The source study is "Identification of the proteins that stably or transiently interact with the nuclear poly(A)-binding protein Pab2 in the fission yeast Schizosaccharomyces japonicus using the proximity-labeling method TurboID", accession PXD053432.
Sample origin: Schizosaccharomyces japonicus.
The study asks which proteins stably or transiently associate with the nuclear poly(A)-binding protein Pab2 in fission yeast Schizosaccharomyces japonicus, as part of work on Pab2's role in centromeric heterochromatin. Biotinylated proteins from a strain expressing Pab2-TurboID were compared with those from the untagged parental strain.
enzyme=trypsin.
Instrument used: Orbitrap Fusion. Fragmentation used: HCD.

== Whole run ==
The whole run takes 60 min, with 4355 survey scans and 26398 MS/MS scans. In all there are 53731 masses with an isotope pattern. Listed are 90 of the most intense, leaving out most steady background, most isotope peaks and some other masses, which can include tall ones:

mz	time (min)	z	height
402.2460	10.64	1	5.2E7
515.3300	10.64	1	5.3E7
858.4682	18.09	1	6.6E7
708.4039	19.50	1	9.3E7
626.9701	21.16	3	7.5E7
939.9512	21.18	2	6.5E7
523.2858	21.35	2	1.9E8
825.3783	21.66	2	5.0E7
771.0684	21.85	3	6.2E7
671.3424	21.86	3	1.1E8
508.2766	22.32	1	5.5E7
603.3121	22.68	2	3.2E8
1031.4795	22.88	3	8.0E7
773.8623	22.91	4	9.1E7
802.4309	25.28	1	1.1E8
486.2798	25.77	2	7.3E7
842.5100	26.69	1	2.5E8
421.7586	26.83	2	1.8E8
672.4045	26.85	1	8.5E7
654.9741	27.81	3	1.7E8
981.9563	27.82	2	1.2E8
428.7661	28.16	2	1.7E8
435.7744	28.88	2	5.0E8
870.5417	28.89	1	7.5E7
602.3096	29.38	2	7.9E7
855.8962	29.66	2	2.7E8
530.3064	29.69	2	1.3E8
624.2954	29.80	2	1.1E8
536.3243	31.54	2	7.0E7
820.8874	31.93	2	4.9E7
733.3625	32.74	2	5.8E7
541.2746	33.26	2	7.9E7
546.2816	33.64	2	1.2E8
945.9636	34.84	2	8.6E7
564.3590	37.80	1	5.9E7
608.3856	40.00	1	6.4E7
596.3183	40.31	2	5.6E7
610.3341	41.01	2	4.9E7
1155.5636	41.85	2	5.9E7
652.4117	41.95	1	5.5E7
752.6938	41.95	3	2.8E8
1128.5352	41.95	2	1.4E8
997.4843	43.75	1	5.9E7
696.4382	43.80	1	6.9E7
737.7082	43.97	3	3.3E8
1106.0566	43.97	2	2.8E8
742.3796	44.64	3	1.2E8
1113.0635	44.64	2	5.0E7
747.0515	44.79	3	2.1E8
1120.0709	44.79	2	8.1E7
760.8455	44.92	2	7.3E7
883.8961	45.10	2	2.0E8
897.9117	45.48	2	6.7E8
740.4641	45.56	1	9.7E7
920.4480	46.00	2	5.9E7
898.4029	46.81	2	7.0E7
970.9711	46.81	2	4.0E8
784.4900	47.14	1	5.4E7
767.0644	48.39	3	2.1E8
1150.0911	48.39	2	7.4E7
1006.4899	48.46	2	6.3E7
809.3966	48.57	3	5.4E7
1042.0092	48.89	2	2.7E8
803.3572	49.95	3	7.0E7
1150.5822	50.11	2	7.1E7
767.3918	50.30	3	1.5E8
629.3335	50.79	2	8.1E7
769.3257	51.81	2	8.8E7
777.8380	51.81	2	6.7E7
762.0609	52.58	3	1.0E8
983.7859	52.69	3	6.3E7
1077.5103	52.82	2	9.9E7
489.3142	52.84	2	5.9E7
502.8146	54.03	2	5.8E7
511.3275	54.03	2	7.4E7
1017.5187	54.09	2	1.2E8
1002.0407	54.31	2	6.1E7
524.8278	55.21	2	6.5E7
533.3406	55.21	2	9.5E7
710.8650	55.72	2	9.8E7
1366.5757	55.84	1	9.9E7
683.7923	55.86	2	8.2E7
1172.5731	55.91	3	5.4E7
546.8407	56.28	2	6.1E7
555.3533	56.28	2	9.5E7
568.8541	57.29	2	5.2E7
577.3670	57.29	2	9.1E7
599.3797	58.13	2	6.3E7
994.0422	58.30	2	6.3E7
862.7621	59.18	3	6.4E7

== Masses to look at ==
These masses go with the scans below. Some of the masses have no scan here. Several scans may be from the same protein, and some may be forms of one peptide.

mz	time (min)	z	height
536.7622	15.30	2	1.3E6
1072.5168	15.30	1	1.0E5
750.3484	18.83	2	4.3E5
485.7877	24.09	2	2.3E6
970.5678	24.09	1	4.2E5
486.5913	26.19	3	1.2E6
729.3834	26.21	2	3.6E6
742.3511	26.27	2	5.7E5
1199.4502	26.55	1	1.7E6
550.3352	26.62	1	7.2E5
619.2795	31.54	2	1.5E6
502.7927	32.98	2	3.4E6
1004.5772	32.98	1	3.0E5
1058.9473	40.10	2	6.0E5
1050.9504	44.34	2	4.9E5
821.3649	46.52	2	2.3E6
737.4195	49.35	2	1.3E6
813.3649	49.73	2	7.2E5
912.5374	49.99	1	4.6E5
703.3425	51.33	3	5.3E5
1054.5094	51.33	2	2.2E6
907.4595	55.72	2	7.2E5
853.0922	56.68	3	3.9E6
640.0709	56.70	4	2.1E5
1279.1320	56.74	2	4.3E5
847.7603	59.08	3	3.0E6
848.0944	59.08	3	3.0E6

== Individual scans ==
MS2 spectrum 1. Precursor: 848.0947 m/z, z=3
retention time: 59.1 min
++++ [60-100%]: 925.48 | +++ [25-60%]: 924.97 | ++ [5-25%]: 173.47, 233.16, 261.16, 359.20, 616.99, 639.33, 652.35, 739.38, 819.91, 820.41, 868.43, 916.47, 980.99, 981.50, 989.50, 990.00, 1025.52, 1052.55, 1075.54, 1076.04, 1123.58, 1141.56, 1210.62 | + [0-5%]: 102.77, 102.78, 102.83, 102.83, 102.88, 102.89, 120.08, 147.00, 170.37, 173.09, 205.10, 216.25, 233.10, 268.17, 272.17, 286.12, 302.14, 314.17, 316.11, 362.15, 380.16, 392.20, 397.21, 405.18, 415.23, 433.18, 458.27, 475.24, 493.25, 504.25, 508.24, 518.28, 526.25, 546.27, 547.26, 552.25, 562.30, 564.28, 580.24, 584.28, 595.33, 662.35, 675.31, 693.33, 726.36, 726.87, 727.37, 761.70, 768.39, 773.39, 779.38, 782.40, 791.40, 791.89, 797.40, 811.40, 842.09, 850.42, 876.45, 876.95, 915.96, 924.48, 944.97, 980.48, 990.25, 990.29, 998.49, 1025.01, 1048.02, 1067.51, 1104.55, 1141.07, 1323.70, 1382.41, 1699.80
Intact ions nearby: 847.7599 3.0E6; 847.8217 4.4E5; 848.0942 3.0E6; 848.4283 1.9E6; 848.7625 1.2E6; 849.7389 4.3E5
Suggested sequence: IFMTAEPLGEELSAAIESGHVSPR via the M+1 peak (prob. 0.99)
Source protein: Elongation factor 2 (eft2b, B6JXX7)
Explained peaks: 925.48 (y_18++ isotope), 924.97 (y_18++), 981.50 (y_9), 868.43 (y_8), 990.00 (y_19++ isotope), 1052.55 (y_10), 261.16 (b_2), 233.16 (a_2), 739.38 (y_7), 1210.62 (y_12), 1076.04 (y_21++ isotope), 1025.52 (y_20++ isotope), 1123.58 (y_11), 820.41 (y_16++ isotope), 359.20 (y_3), 980.99 (y_19-H2O++ isotope), 652.35 (y_6), 819.91 (y_16++), 639.33 (internal PLGEEL), 1075.54 (y_21++), 989.50 (y_19++), 916.47 (y_18-H2O++ isotope), 876.95 (y_17++ isotope), 1323.70 (y_13), 1025.01 (y_20++), 980.48 (y_19-H2O++), 120.08 (immonium F), 526.25 (internal PLGEE), 362.15 (internal FMT-H2O), 546.27 (b_5-H2O), 397.21 (internal EPLG), 564.28 (b_5), 272.17 (y_2), 493.25 (b_4), 693.33 (b_6), 392.20 (b_3), 675.31 (b_6-H2O), 876.45 (y_17++), 458.27 (y_4), 850.42 (y_8-H2O), 475.24 (b_4-H2O), 595.33 (y_5), 662.35 (y_13++), 726.87 (y_14++), 302.14 (internal TAE), 380.16 (internal FMT), 316.11 (internal GEE), 233.10 (internal MT), 915.96 (y_18-H2O++), 791.40 (y_15++), 811.40 (y_16-NH3++), 562.30 (y_11++), 173.09 (internal TA), 314.17 (internal AIE), 205.10 (internal MT-CO), 268.17 (internal PLG)

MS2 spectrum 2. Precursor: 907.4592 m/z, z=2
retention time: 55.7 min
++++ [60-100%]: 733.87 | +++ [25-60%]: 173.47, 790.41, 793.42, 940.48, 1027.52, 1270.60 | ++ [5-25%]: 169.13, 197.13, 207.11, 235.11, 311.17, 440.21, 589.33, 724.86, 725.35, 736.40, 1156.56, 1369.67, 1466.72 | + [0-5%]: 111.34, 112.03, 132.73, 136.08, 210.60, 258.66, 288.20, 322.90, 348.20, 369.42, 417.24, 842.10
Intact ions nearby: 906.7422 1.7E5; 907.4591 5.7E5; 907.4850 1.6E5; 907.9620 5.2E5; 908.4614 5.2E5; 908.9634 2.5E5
Suggested sequence: AYLPVNESFGFTAELR (prob. 0.99)
Source protein: Elongation factor 2 (eft2b, B6JXX7)
Explained peaks: 733.87 (y_13++), 1027.52 (y_9), 1270.60 (y_11), 793.42 (y_7), 790.41 (y_14++), 940.48 (y_8), 235.11 (b_2), 725.35 (y_13-NH3++), 1156.56 (y_10), 1466.72 (y_13), 440.21 (internal PVNE), 207.11 (a_2), 589.33 (y_5), 1369.67 (y_12), 169.13 (internal PV-CO), 724.86 (y_13-H2O++), 197.13 (internal PV), 311.17 (internal PVN), 736.40 (y_6), 288.20 (y_2), 348.20 (b_3), 417.24 (y_3), 136.08 (immonium Y)

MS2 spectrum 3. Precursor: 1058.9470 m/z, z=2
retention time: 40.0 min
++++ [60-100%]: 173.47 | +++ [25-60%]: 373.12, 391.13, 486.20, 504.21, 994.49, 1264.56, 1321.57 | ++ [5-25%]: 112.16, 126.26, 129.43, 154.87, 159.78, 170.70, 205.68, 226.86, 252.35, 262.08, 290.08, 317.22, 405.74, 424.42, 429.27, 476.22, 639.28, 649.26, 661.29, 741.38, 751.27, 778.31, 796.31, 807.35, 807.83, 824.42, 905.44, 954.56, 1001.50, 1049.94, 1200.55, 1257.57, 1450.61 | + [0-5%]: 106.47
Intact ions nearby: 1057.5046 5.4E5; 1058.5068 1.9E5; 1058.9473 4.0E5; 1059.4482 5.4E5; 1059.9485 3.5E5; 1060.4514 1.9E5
Suggested sequence: C(cam)ETLYEGPM(ox)DDEC(cam)AIGIK (prob. 0.90)
Source protein: Elongation factor 2 (eft2b, B6JXX7)
Explained peaks: 391.13 (b_3), 1321.57 (y_12), 486.20 (b_4-H2O), 373.12 (b_3-H2O), 1264.56 (y_11), 504.21 (b_4), 290.08 (b_2), 317.22 (y_3), 1049.94 (parent-H2O++), 796.31 (b_6), 1257.57 (y_12-CH4SO), 1200.55 (y_11-CH4SO), 476.22 (a_4), 661.29 (y_12++), 807.35 (y_14++), 649.26 (b_5-H2O), 905.44 (y_8), 1450.61 (y_13), 778.31 (b_6-H2O), 262.08 (a_2)

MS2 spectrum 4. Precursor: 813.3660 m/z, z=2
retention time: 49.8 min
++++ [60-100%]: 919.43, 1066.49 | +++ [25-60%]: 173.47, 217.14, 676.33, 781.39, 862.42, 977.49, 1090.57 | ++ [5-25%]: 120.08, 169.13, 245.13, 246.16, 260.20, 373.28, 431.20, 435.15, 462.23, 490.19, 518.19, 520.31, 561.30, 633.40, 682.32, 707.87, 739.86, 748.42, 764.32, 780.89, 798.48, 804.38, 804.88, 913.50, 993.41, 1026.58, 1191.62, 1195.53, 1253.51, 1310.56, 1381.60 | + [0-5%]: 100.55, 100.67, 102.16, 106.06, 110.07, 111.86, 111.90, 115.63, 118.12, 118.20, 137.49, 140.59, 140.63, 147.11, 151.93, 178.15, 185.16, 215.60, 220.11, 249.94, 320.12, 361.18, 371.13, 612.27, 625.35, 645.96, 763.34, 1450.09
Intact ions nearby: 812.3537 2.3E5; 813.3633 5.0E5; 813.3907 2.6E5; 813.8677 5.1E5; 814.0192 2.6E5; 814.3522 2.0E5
Suggested sequence: IMADEFGWDVTDAR (prob. 0.99)
Source protein: Elongation factor 2 (eft2b, B6JXX7)
Explained peaks: 919.43 (y_8), 1066.49 (y_9), 676.33 (y_6), 217.14 (a_2), 245.13 (b_2), 1381.60 (y_12), 1310.56 (y_11), 1195.53 (y_10), 561.30 (y_5), 462.23 (y_4), 246.16 (y_2), 120.08 (immonium F), 431.20 (b_4), 361.18 (y_3)

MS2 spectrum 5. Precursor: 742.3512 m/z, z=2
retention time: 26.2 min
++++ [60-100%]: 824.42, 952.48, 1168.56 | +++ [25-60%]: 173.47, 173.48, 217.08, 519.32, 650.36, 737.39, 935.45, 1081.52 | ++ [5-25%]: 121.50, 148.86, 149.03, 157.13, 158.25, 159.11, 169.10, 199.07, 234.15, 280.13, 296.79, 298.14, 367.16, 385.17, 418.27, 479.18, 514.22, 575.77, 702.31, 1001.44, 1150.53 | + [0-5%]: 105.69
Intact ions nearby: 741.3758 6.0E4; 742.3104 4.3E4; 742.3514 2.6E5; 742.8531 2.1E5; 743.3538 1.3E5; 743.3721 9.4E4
Suggested sequence: ESVSEQSSMTALSK (prob. 0.99)
Source protein: Elongation factor 2 (eft2b, B6JXX7)
Explained peaks: 1168.56 (y_11), 824.42 (y_8), 952.48 (y_9), 737.39 (y_7), 1081.52 (y_10), 217.08 (b_2), 935.45 (y_9-NH3), 650.36 (y_6), 519.32 (y_5), 298.14 (b_3-H2O), 199.07 (b_2-H2O), 385.17 (b_4-H2O), 418.27 (y_4), 234.15 (y_2), 1150.53 (y_11-H2O), 514.22 (b_5-H2O), 575.77 (y_11-H2O++)

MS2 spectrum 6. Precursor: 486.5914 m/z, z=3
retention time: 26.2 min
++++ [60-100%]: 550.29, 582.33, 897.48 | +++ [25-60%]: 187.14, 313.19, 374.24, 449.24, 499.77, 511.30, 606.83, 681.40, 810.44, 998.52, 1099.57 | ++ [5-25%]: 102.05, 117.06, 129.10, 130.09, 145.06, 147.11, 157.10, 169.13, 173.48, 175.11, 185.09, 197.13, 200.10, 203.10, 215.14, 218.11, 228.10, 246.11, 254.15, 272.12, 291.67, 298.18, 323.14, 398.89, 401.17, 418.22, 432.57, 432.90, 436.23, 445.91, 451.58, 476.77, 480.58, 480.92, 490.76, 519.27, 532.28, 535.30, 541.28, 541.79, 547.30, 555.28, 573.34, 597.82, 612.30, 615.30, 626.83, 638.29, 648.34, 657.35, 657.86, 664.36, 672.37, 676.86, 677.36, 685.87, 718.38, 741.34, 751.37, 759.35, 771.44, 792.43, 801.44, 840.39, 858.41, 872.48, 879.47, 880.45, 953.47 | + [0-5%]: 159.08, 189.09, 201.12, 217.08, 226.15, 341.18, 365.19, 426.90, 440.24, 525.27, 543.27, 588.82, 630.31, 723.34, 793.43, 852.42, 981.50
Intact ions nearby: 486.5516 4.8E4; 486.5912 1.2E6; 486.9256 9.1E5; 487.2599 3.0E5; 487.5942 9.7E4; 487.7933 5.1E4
Suggested sequence: SGTLTTSEVAHNLK (prob. 0.99)
Source protein: Elongation factor 2 (eft2b, B6JXX7)
Explained peaks: 582.33 (y_5), 897.48 (y_8), 550.29 (y_10++), 681.40 (y_6), 511.30 (y_4), 998.52 (y_9), 810.44 (y_7), 187.14 (internal TL-CO), 606.83 (y_11++), 499.77 (y_9++), 1099.57 (y_10), 449.24 (y_8++), 374.24 (y_3), 246.11 (b_3), 228.10 (b_3-H2O), 215.14 (internal TL), 759.35 (b_8-H2O), 145.06 (b_2), 203.10 (internal TT), 117.06 (a_2), 490.76 (y_9-H2O++), 541.79 (y_10-H2O++ isotope), 130.09 (y_1-NH3), 175.11 (internal TT-CO), 480.92 (parent-H2O+++ isotope), 541.28 (y_10-H2O++), 597.82 (y_11-H2O++), 147.11 (y_1), 657.86 (y_12++ isotope), 129.10 (y_1-H2O), 880.45 (y_8-NH3), 480.58 (parent-H2O+++), 657.35 (y_12++), 677.36 (y_13-H2O++ isotope), 436.23 (internal AHNL), 676.86 (y_13-H2O++), 648.34 (y_12-H2O++), 291.67 (y_5++), 858.41 (b_9-H2O), 685.87 (y_13++), 197.13 (internal TL-H2O), 879.47 (y_8-H2O), 102.05 (immonium E), 792.43 (y_7-H2O), 185.09 (internal TT-H2O), 218.11 (a_3), 323.14 (internal AHN), 217.08 (internal SE), 543.27 (b_6-H2O), 440.24 (y_8-H2O++), 189.09 (internal TS), 365.19 (internal HNL), 981.50 (y_9-NH3), 159.08 (internal GT), 630.31 (b_7-H2O)

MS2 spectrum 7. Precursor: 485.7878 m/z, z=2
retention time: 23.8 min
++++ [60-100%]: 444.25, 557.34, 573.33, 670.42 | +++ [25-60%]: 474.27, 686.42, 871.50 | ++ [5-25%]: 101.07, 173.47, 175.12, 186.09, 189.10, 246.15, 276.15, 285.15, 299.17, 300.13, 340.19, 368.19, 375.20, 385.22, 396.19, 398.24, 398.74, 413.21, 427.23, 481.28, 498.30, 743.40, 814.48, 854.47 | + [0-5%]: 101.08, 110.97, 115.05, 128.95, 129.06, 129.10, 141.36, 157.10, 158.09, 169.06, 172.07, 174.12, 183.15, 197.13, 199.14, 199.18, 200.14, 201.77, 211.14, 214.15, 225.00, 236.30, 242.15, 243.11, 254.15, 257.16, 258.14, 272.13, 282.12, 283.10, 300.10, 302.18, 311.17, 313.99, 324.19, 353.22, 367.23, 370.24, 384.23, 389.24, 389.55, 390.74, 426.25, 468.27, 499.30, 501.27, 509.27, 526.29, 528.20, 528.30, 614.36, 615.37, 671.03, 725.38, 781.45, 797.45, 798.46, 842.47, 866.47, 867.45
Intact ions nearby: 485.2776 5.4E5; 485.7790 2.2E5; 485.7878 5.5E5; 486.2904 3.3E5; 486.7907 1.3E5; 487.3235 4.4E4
Suggested sequence: VGQIVVEAR (prob. 0.99)
Source protein: Elongation factor 2 (eft2b, B6JXX7)
Explained peaks: 573.33 (y_5), 686.42 (y_6), 474.27 (y_4), 871.50 (y_8), 285.15 (b_3), 246.15 (y_2), 398.74 (y_7-H2O++), 375.20 (y_3), 854.47 (y_8-NH3), 101.07 (immonium Q), 398.24 (b_4), 814.48 (y_7), 299.17 (internal GQI), 175.12 (y_1), 370.24 (a_4), 797.45 (y_7-NH3), 257.16 (a_3), 157.10 (b_2), 129.10 (a_2), 158.09 (y_1-NH3)
Another precursor seems to contribute: GGGQIIPTAR (2+), giving 115.05 (b_2), 172.07 (b_3), 300.13 (b_4), 413.21 (b_5), 444.25 (y_4), 526.29 (b_6), 557.34 (y_5), 670.42 (y_6)

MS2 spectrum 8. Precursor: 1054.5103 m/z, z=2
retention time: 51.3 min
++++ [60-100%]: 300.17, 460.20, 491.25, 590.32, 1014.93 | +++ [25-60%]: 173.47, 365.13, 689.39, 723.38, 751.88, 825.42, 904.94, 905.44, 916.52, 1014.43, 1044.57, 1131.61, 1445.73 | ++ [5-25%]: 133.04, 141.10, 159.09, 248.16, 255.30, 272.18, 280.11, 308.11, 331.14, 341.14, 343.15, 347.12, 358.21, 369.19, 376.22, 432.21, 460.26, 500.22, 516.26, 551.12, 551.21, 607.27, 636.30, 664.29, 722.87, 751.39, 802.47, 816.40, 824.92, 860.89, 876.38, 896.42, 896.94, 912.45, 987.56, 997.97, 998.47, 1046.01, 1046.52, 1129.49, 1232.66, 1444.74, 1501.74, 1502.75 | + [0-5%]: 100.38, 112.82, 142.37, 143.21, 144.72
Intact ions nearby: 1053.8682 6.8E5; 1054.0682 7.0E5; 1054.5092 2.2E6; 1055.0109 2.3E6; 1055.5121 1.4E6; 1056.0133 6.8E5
Suggested sequence: IWC(cam)FGPDTSGANLVVDQTK (prob. 0.99)
Source protein: Elongation factor 2 (eft2b, B6JXX7)
Explained peaks: 460.20 (b_3), 590.32 (y_5), 491.25 (y_4), 300.17 (b_2), 905.44 (y_17++ isotope), 1131.61 (y_11), 689.39 (y_6), 1044.57 (y_10), 904.94 (y_17++), 751.88 (y_15++ isotope), 916.52 (y_8), 365.13 (internal C(cam)FG), 1232.66 (y_12), 802.47 (y_7), 1444.74 (y_14), 998.47 (y_18++ isotope), 347.12 (internal WC(cam)), 751.39 (y_15++), 272.18 (a_2), 280.11 (internal C(cam)F-CO), 664.29 (b_5), 1502.75 (y_15 isotope), 308.11 (internal C(cam)F), 636.30 (a_5), 551.21 (internal WC(cam)FG), 376.22 (y_3), 1501.74 (y_15), 248.16 (y_2), 722.87 (y_14++), 997.97 (y_18++), 987.56 (y_9), 1046.01 (parent-NH3++), 896.42 (y_17-NH3++), 824.92 (y_16++), 607.27 (b_4), 358.21 (y_3-H2O), 133.04 (immonium C(cam)), 816.40 (y_16-NH3++), 432.21 (a_3), 876.38 (b_7), 159.09 (immonium W)

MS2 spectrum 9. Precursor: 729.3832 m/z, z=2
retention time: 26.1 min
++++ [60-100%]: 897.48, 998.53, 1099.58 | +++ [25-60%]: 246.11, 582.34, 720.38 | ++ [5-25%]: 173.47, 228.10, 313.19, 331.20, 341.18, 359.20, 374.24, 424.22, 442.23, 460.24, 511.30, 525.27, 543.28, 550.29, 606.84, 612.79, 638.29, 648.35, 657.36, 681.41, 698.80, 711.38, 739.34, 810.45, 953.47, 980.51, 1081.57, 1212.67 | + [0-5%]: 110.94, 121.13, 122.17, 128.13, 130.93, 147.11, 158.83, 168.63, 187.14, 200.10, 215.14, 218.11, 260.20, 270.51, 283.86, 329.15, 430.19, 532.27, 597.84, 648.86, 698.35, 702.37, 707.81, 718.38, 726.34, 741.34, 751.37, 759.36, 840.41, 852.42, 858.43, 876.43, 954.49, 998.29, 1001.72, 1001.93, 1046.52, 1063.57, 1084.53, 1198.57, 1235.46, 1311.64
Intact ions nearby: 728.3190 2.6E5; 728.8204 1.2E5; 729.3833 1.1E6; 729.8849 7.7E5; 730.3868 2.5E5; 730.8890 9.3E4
The same neutral mass as scan 6, in a different charge state and at about the same time. Shared peaks include that scan's y_6, y_7, y_8, y_9, y_10, y_10++, y_11++ and y_12++.
Suggested sequence: SGTLTTSEVAHNLK (prob. 0.99)
Source protein: Elongation factor 2 (eft2b, B6JXX7)
Explained peaks: 1099.58 (y_10), 998.53 (y_9), 897.48 (y_8), 720.38 (parent-H2O++), 246.11 (b_3), 582.34 (y_5), 511.30 (y_4), 810.45 (y_7), 681.41 (y_6), 657.36 (y_12++), 374.24 (y_3), 442.23 (b_5-H2O), 606.84 (y_11++), 341.18 (b_4-H2O), 550.29 (y_10++), 543.28 (b_6-H2O), 228.10 (b_3-H2O), 1212.67 (y_11), 648.35 (y_12-H2O++), 460.24 (b_5), 359.20 (b_4), 1081.57 (y_10-H2O), 980.51 (y_9-H2O), 331.20 (a_4), 858.43 (b_9-H2O), 147.11 (y_1), 876.43 (b_9), 1198.57 (b_12), 597.84 (y_11-H2O++), 260.20 (y_2), 759.36 (b_8-H2O), 215.14 (internal TL), 1084.53 (b_11), 218.11 (a_3), 187.14 (internal TL-CO)

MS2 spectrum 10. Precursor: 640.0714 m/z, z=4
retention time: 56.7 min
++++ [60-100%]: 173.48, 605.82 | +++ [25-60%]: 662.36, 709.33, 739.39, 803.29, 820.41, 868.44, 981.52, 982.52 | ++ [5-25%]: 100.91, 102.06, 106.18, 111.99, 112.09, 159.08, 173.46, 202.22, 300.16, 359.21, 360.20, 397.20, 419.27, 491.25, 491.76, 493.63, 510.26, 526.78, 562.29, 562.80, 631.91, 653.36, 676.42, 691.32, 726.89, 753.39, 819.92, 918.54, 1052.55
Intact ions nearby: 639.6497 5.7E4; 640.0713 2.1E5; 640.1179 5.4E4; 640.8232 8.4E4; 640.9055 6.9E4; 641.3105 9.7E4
Suggested sequence: IFM(ox)TAEPLGEELSAAIESGHVSPR (prob. 0.90)
Source protein: Elongation factor 2 (eft2b, B6JXX7)
Explained peaks: 605.82 (y_12++), 868.44 (y_8), 709.33 (b_6), 820.41 (y_16++ isotope), 739.39 (y_7), 981.52 (y_9), 662.36 (y_13++), 819.92 (y_16++), 526.78 (y_10++), 359.21 (y_3), 691.32 (b_6-H2O), 562.29 (y_11++), 653.36 (y_13-H2O++), 726.89 (y_14++), 1052.55 (y_10), 491.25 (y_9++), 300.16 (internal LGE), 159.08 (internal SA), 102.06 (immonium E)

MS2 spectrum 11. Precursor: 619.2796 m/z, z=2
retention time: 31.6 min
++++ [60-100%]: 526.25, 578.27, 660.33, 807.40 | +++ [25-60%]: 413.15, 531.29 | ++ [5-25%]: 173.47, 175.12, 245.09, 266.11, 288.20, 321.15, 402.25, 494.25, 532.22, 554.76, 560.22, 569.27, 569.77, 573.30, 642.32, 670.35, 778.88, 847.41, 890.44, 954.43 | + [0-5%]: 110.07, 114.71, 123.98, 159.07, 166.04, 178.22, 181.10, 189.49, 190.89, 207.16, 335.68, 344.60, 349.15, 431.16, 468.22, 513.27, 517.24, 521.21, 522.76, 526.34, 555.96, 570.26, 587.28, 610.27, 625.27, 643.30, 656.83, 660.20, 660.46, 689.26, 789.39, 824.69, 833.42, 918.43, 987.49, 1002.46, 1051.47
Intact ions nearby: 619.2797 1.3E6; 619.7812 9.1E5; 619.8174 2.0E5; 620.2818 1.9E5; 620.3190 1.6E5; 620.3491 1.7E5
Suggested sequence: EGPM(ox)FEENLR (prob. 0.99)
Source protein: Elongation factor 2 (eft2b, B6JXX7)
Explained peaks: 807.40 (y_6), 660.33 (y_5), 526.25 (y_8++), 413.15 (b_4-H2O), 531.29 (y_4), 954.43 (y_7), 266.11 (b_3-H2O), 494.25 (y_8-CH4SO++), 402.25 (y_3), 554.76 (y_9++), 245.09 (internal PM(ox)), 175.12 (y_1), 288.20 (y_2), 642.32 (y_5-H2O), 560.22 (b_5-H2O), 610.27 (parent-H2O++), 643.30 (y_5-NH3), 789.39 (y_6-H2O), 689.26 (b_6-H2O), 522.76 (y_9-CH4SO++), 587.28 (parent-CH4SO++), 517.24 (y_8-H2O++), 987.49 (y_8-CH4SO), 1051.47 (y_8), 521.21 (internal PM(ox)FE), 513.27 (y_4-H2O), 431.16 (b_4), 159.07 (a_2)

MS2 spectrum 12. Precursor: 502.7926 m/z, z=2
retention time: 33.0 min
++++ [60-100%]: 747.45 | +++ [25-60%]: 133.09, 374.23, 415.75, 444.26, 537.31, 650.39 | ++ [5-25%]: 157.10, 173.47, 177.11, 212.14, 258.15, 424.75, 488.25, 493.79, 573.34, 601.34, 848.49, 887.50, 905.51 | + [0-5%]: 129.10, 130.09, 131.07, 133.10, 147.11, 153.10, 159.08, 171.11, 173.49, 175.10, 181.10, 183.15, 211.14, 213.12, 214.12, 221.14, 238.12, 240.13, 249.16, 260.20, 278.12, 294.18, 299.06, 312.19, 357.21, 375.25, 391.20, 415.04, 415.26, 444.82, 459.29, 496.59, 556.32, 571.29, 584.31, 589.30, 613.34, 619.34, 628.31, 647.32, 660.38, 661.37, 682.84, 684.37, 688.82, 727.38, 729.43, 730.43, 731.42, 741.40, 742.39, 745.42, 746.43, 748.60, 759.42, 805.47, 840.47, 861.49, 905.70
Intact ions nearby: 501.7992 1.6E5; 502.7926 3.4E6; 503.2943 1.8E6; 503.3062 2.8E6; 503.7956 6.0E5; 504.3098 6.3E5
Suggested sequence: VGTPLYNIK (prob. 0.99)
Source protein: Elongation factor 2 (eft2b, B6JXX7)
Explained peaks: 747.45 (y_6), 374.23 (y_6++), 650.39 (y_5), 537.31 (y_4), 415.75 (y_7-H2O++), 444.26 (y_8-H2O++), 905.51 (y_8), 488.25 (internal PLYN), 601.34 (internal PLYNI), 258.15 (b_3), 887.50 (y_8-H2O), 157.10 (b_2), 493.79 (parent-H2O++), 848.49 (y_7), 424.75 (y_7++), 211.14 (internal PL), 129.10 (a_2), 391.20 (internal LYN), 147.11 (y_1), 183.15 (internal PL-CO), 159.08 (internal GT), 260.20 (y_2), 278.12 (internal YN), 727.38 (b_7-H2O), 294.18 (internal TPL-H2O), 357.21 (y_3-NH3), 840.47 (b_8-H2O), 130.09 (y_1-NH3), 613.34 (b_6-H2O), 240.13 (b_3-H2O), 312.19 (internal TPL)

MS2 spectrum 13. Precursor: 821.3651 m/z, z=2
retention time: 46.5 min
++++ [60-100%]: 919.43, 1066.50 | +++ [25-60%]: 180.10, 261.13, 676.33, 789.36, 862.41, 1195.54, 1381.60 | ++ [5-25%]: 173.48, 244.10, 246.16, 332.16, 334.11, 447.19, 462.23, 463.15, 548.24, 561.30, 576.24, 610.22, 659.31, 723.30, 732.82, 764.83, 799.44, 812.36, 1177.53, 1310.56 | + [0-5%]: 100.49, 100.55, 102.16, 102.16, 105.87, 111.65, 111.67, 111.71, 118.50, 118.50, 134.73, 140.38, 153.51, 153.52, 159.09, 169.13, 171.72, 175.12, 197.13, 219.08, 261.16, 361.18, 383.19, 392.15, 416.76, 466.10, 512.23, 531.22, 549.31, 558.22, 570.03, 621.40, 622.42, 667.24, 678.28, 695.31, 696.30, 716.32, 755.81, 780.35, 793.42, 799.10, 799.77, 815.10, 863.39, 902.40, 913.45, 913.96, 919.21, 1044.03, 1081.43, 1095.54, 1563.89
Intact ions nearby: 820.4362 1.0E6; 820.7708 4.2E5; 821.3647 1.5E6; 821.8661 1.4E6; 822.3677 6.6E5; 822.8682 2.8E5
Relative to scan 4, this peptide measures about 16.00 Da heavier. Recurring here: that scan's y_4, y_5, y_6, y_8, y_9, y_10, y_11 and y_12. Shifted by that mass: scan 4's b_2 to 261.13, b_4 to 447.19.
Suggested sequence: IM(ox)ADEFGWDVTDAR (prob. 0.99)
Source protein: Elongation factor 2 (eft2b, B6JXX7)
Explained peaks: 919.43 (y_8), 1066.50 (y_9), 1381.60 (y_12), 676.33 (y_6), 862.41 (y_7), 1195.54 (y_10), 261.13 (b_2), 789.36 (parent-CH4SO++), 246.16 (y_2), 561.30 (y_5), 1310.56 (y_11), 462.23 (y_4), 447.19 (b_4), 332.16 (b_3), 576.24 (b_5), 463.15 (internal M(ox)ADE), 764.83 (y_13++), 1177.53 (y_10-H2O), 659.31 (y_6-NH3), 732.82 (y_13-CH4SO++), 723.30 (b_6), 812.36 (parent-H2O++), 334.11 (internal M(ox)AD), 548.24 (a_5), 361.18 (y_3), 219.08 (internal M(ox)A), 902.40 (y_8-NH3), 695.31 (a_6), 512.23 (b_5-CH4SO), 1081.43 (b_9), 197.13 (b_2-CH4SO), 716.32 (b_7-CH4SO), 755.81 (y_13-H2O++), 175.12 (y_1), 383.19 (b_4-CH4SO), 159.09 (immonium W)

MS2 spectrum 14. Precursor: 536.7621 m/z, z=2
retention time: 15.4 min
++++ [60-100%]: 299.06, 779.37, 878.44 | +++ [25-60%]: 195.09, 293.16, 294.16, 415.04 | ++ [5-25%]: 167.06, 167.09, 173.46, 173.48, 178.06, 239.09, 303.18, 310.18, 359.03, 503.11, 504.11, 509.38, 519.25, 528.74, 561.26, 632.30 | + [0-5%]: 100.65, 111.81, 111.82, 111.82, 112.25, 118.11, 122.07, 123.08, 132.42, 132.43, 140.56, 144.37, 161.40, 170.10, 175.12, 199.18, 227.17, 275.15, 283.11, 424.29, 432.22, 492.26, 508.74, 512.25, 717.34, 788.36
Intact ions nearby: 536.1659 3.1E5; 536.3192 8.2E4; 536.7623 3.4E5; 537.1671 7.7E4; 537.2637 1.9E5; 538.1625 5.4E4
Suggested sequence: GHVFAEEQR (prob. 0.99)
Source protein: Elongation factor 2 (eft2b, B6JXX7)
Explained peaks: 779.37 (y_6), 878.44 (y_7), 195.09 (b_2), 294.16 (b_3), 632.30 (y_5), 303.18 (y_2), 167.09 (a_2), 561.26 (y_4), 432.22 (y_3), 175.12 (y_1), 512.25 (b_5)

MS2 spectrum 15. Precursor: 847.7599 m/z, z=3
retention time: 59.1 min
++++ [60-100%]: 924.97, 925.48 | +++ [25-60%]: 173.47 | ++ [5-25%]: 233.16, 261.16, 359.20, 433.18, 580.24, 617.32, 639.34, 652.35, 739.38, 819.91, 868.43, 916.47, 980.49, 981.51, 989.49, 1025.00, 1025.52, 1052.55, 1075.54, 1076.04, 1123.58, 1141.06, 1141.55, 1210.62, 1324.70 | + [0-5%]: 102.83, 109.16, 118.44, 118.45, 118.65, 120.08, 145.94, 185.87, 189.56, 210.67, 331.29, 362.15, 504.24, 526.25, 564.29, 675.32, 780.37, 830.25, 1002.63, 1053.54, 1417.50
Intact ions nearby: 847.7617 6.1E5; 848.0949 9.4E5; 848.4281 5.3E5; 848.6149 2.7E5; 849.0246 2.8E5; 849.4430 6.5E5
Against scan 10, the neutral mass is about 16.00 Da lighter. Shared peaks include that scan's y_3, y_7, y_8, y_9, y_10 and y_16++.
Suggested sequence: IFMTAEPLGEELSAAIESGHVSPR (prob. 0.99)
Source protein: Elongation factor 2 (eft2b, B6JXX7)
Explained peaks: 925.48 (y_18++ isotope), 924.97 (y_18++), 868.43 (y_8), 1076.04 (y_21++ isotope), 981.51 (y_9), 1141.55 (y_22++ isotope), 261.16 (b_2), 1025.52 (y_20++ isotope), 233.16 (a_2), 1052.55 (y_10), 1210.62 (y_12), 980.49 (y_19-H2O++), 989.49 (y_19++), 359.20 (y_3), 739.38 (y_7), 819.91 (y_16++), 1075.54 (y_21++), 1025.00 (y_20++), 1123.58 (y_11), 652.35 (y_6), 1141.06 (y_22++), 916.47 (y_18-NH3++), 675.32 (b_6-H2O), 526.25 (internal PLGEE), 120.08 (immonium F)

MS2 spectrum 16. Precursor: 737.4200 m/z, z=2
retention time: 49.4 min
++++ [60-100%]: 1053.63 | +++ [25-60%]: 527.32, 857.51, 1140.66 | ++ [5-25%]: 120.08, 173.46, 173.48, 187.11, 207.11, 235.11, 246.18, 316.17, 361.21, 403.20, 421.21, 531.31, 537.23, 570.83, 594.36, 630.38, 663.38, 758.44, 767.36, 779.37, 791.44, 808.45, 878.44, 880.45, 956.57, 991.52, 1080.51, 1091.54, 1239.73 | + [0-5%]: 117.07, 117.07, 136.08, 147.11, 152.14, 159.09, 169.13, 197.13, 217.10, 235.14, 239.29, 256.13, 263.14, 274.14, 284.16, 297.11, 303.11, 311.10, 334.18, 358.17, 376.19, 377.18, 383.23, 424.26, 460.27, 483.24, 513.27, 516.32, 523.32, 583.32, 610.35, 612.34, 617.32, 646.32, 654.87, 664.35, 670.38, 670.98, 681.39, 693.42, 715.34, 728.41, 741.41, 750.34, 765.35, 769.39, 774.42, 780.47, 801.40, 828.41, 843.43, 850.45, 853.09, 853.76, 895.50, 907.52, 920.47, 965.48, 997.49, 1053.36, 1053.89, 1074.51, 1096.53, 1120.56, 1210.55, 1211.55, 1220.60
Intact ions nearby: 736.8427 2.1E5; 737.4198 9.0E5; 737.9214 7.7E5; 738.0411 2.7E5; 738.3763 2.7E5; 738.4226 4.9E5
Suggested sequence: FSVSPVVQVAVDVK (prob. 0.99)
Source protein: Elongation factor 2 (eft2b, B6JXX7)
Explained peaks: 1053.63 (y_10), 1140.66 (y_11), 527.32 (y_10++), 857.51 (y_8), 758.44 (y_7), 570.83 (y_11++), 316.17 (b_3-H2O), 956.57 (y_9), 421.21 (b_4), 630.38 (y_6), 531.31 (y_5), 235.11 (b_2), 403.20 (b_4-H2O), 120.08 (immonium F), 1239.73 (y_12), 187.11 (internal SV), 246.18 (y_2), 594.36 (internal PVVQVA), 207.11 (a_2), 361.21 (y_3), 741.41 (y_7-NH3), 523.32 (internal PVVQV), 217.10 (b_2-H2O), 383.23 (internal VSPV), 460.27 (y_4), 424.26 (internal PVVQ), 274.14 (internal SVS), 147.11 (y_1), 197.13 (internal PV), 169.13 (internal PV-CO), 256.13 (internal SVS-H2O), 334.18 (b_3), 284.16 (internal VSP), 728.41 (parent-H2O++), 617.32 (b_6)
Another precursor seems to contribute: LGEHNIDVLEGNEQFINAAK (3+), giving 516.32 (y_5), 663.38 (y_6), 779.37 (b_7), 791.44 (y_7), 878.44 (b_8), 991.52 (b_9), 1091.54 (y_10), 1120.56 (b_10)

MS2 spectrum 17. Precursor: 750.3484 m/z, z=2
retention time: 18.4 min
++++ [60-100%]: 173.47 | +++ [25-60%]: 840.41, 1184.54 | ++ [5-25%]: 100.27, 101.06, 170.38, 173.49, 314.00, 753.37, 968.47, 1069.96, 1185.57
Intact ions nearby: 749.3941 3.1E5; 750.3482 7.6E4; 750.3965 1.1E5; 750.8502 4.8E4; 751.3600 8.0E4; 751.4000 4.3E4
Relative to scan 5, the neutral mass is about 15.99 Da heavier. Moved by the same mass: that scan's y_7 to 753.37, y_8 to 840.41, y_9 to 968.47, y_11 to 1184.54.
Suggested sequence: ESVSEQSSM(ox)TALSK (prob. 0.90)
Source protein: Elongation factor 2 (eft2b, B6JXX7)
Explained peaks: 840.41 (y_8), 1184.54 (y_11), 968.47 (y_9), 753.37 (y_7)

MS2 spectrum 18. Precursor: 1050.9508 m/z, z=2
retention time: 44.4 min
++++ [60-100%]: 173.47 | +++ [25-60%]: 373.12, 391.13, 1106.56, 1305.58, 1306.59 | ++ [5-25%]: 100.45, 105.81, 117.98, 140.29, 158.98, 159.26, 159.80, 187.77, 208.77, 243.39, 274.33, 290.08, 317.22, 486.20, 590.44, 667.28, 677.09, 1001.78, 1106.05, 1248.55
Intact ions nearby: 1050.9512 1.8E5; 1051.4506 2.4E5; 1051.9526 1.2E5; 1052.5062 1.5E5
Relative to scan 3, this peptide measures about 15.99 Da lighter. The peaks in common include that scan's b_2, b_3 and y_3. Shifted by that mass: that scan's y_11 to 1248.55, y_12 to 1305.58.
Suggested sequence: C(cam)ETLYEGPMDDEC(cam)AIGIK (prob. 0.90)
Source protein: Elongation factor 2 (eft2b, B6JXX7)
Explained peaks: 391.13 (b_3), 373.12 (b_3-H2O), 1306.59 (y_12 isotope), 1305.58 (y_12), 486.20 (b_4-H2O), 1248.55 (y_11), 290.08 (b_2), 667.28 (b_5), 317.22 (y_3)

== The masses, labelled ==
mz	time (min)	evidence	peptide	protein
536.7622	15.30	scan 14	GHVFAEEQR	eft2b
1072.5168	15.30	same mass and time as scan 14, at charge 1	GHVFAEEQR	eft2b
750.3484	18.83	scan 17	ESVSEQSSM(ox)TALSK	eft2b
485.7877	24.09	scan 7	VGQIVVEAR	eft2b
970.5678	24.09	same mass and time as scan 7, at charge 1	VGQIVVEAR	eft2b
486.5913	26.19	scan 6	SGTLTTSEVAHNLK	eft2b
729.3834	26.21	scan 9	SGTLTTSEVAHNLK	eft2b
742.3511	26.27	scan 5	ESVSEQSSMTALSK	eft2b
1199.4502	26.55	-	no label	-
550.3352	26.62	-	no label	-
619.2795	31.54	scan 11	EGPM(ox)FEENLR	eft2b
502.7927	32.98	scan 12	VGTPLYNIK	eft2b
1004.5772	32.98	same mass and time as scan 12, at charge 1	VGTPLYNIK	eft2b
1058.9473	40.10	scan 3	C(cam)ETLYEGPM(ox)DDEC(cam)AIGIK	eft2b
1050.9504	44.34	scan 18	C(cam)ETLYEGPMDDEC(cam)AIGIK	eft2b
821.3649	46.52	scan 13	IM(ox)ADEFGWDVTDAR	eft2b
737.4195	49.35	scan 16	FSVSPVVQVAVDVK	eft2b
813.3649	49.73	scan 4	IMADEFGWDVTDAR	eft2b
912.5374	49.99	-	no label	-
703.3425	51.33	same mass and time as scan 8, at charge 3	IWC(cam)FGPDTSGANLVVDQTK	eft2b
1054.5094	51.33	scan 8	IWC(cam)FGPDTSGANLVVDQTK	eft2b
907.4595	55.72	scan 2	AYLPVNESFGFTAELR	eft2b
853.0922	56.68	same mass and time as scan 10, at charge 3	IFM(ox)TAEPLGEELSAAIESGHVSPR	eft2b
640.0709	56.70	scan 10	IFM(ox)TAEPLGEELSAAIESGHVSPR	eft2b
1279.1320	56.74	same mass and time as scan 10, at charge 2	IFM(ox)TAEPLGEELSAAIESGHVSPR	eft2b
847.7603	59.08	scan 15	IFMTAEPLGEELSAAIESGHVSPR	eft2b
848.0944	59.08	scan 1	IFMTAEPLGEELSAAIESGHVSPR via the M+1 peak	eft2b

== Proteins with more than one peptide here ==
- Scans 1, 2, 3, 4, 5, 6, 7, 8, 9, 10, 11, 12, 13, 14, 15, 16, 17 and 18: 12 peptides of Elongation factor 2 (eft2b, B6JXX7). These scans cover residues 353-370, 466-479, 483-496, 565-578, 586-609, 618-631, 633-651, 673-682, 752-785 and 815-823 of its 842 residues.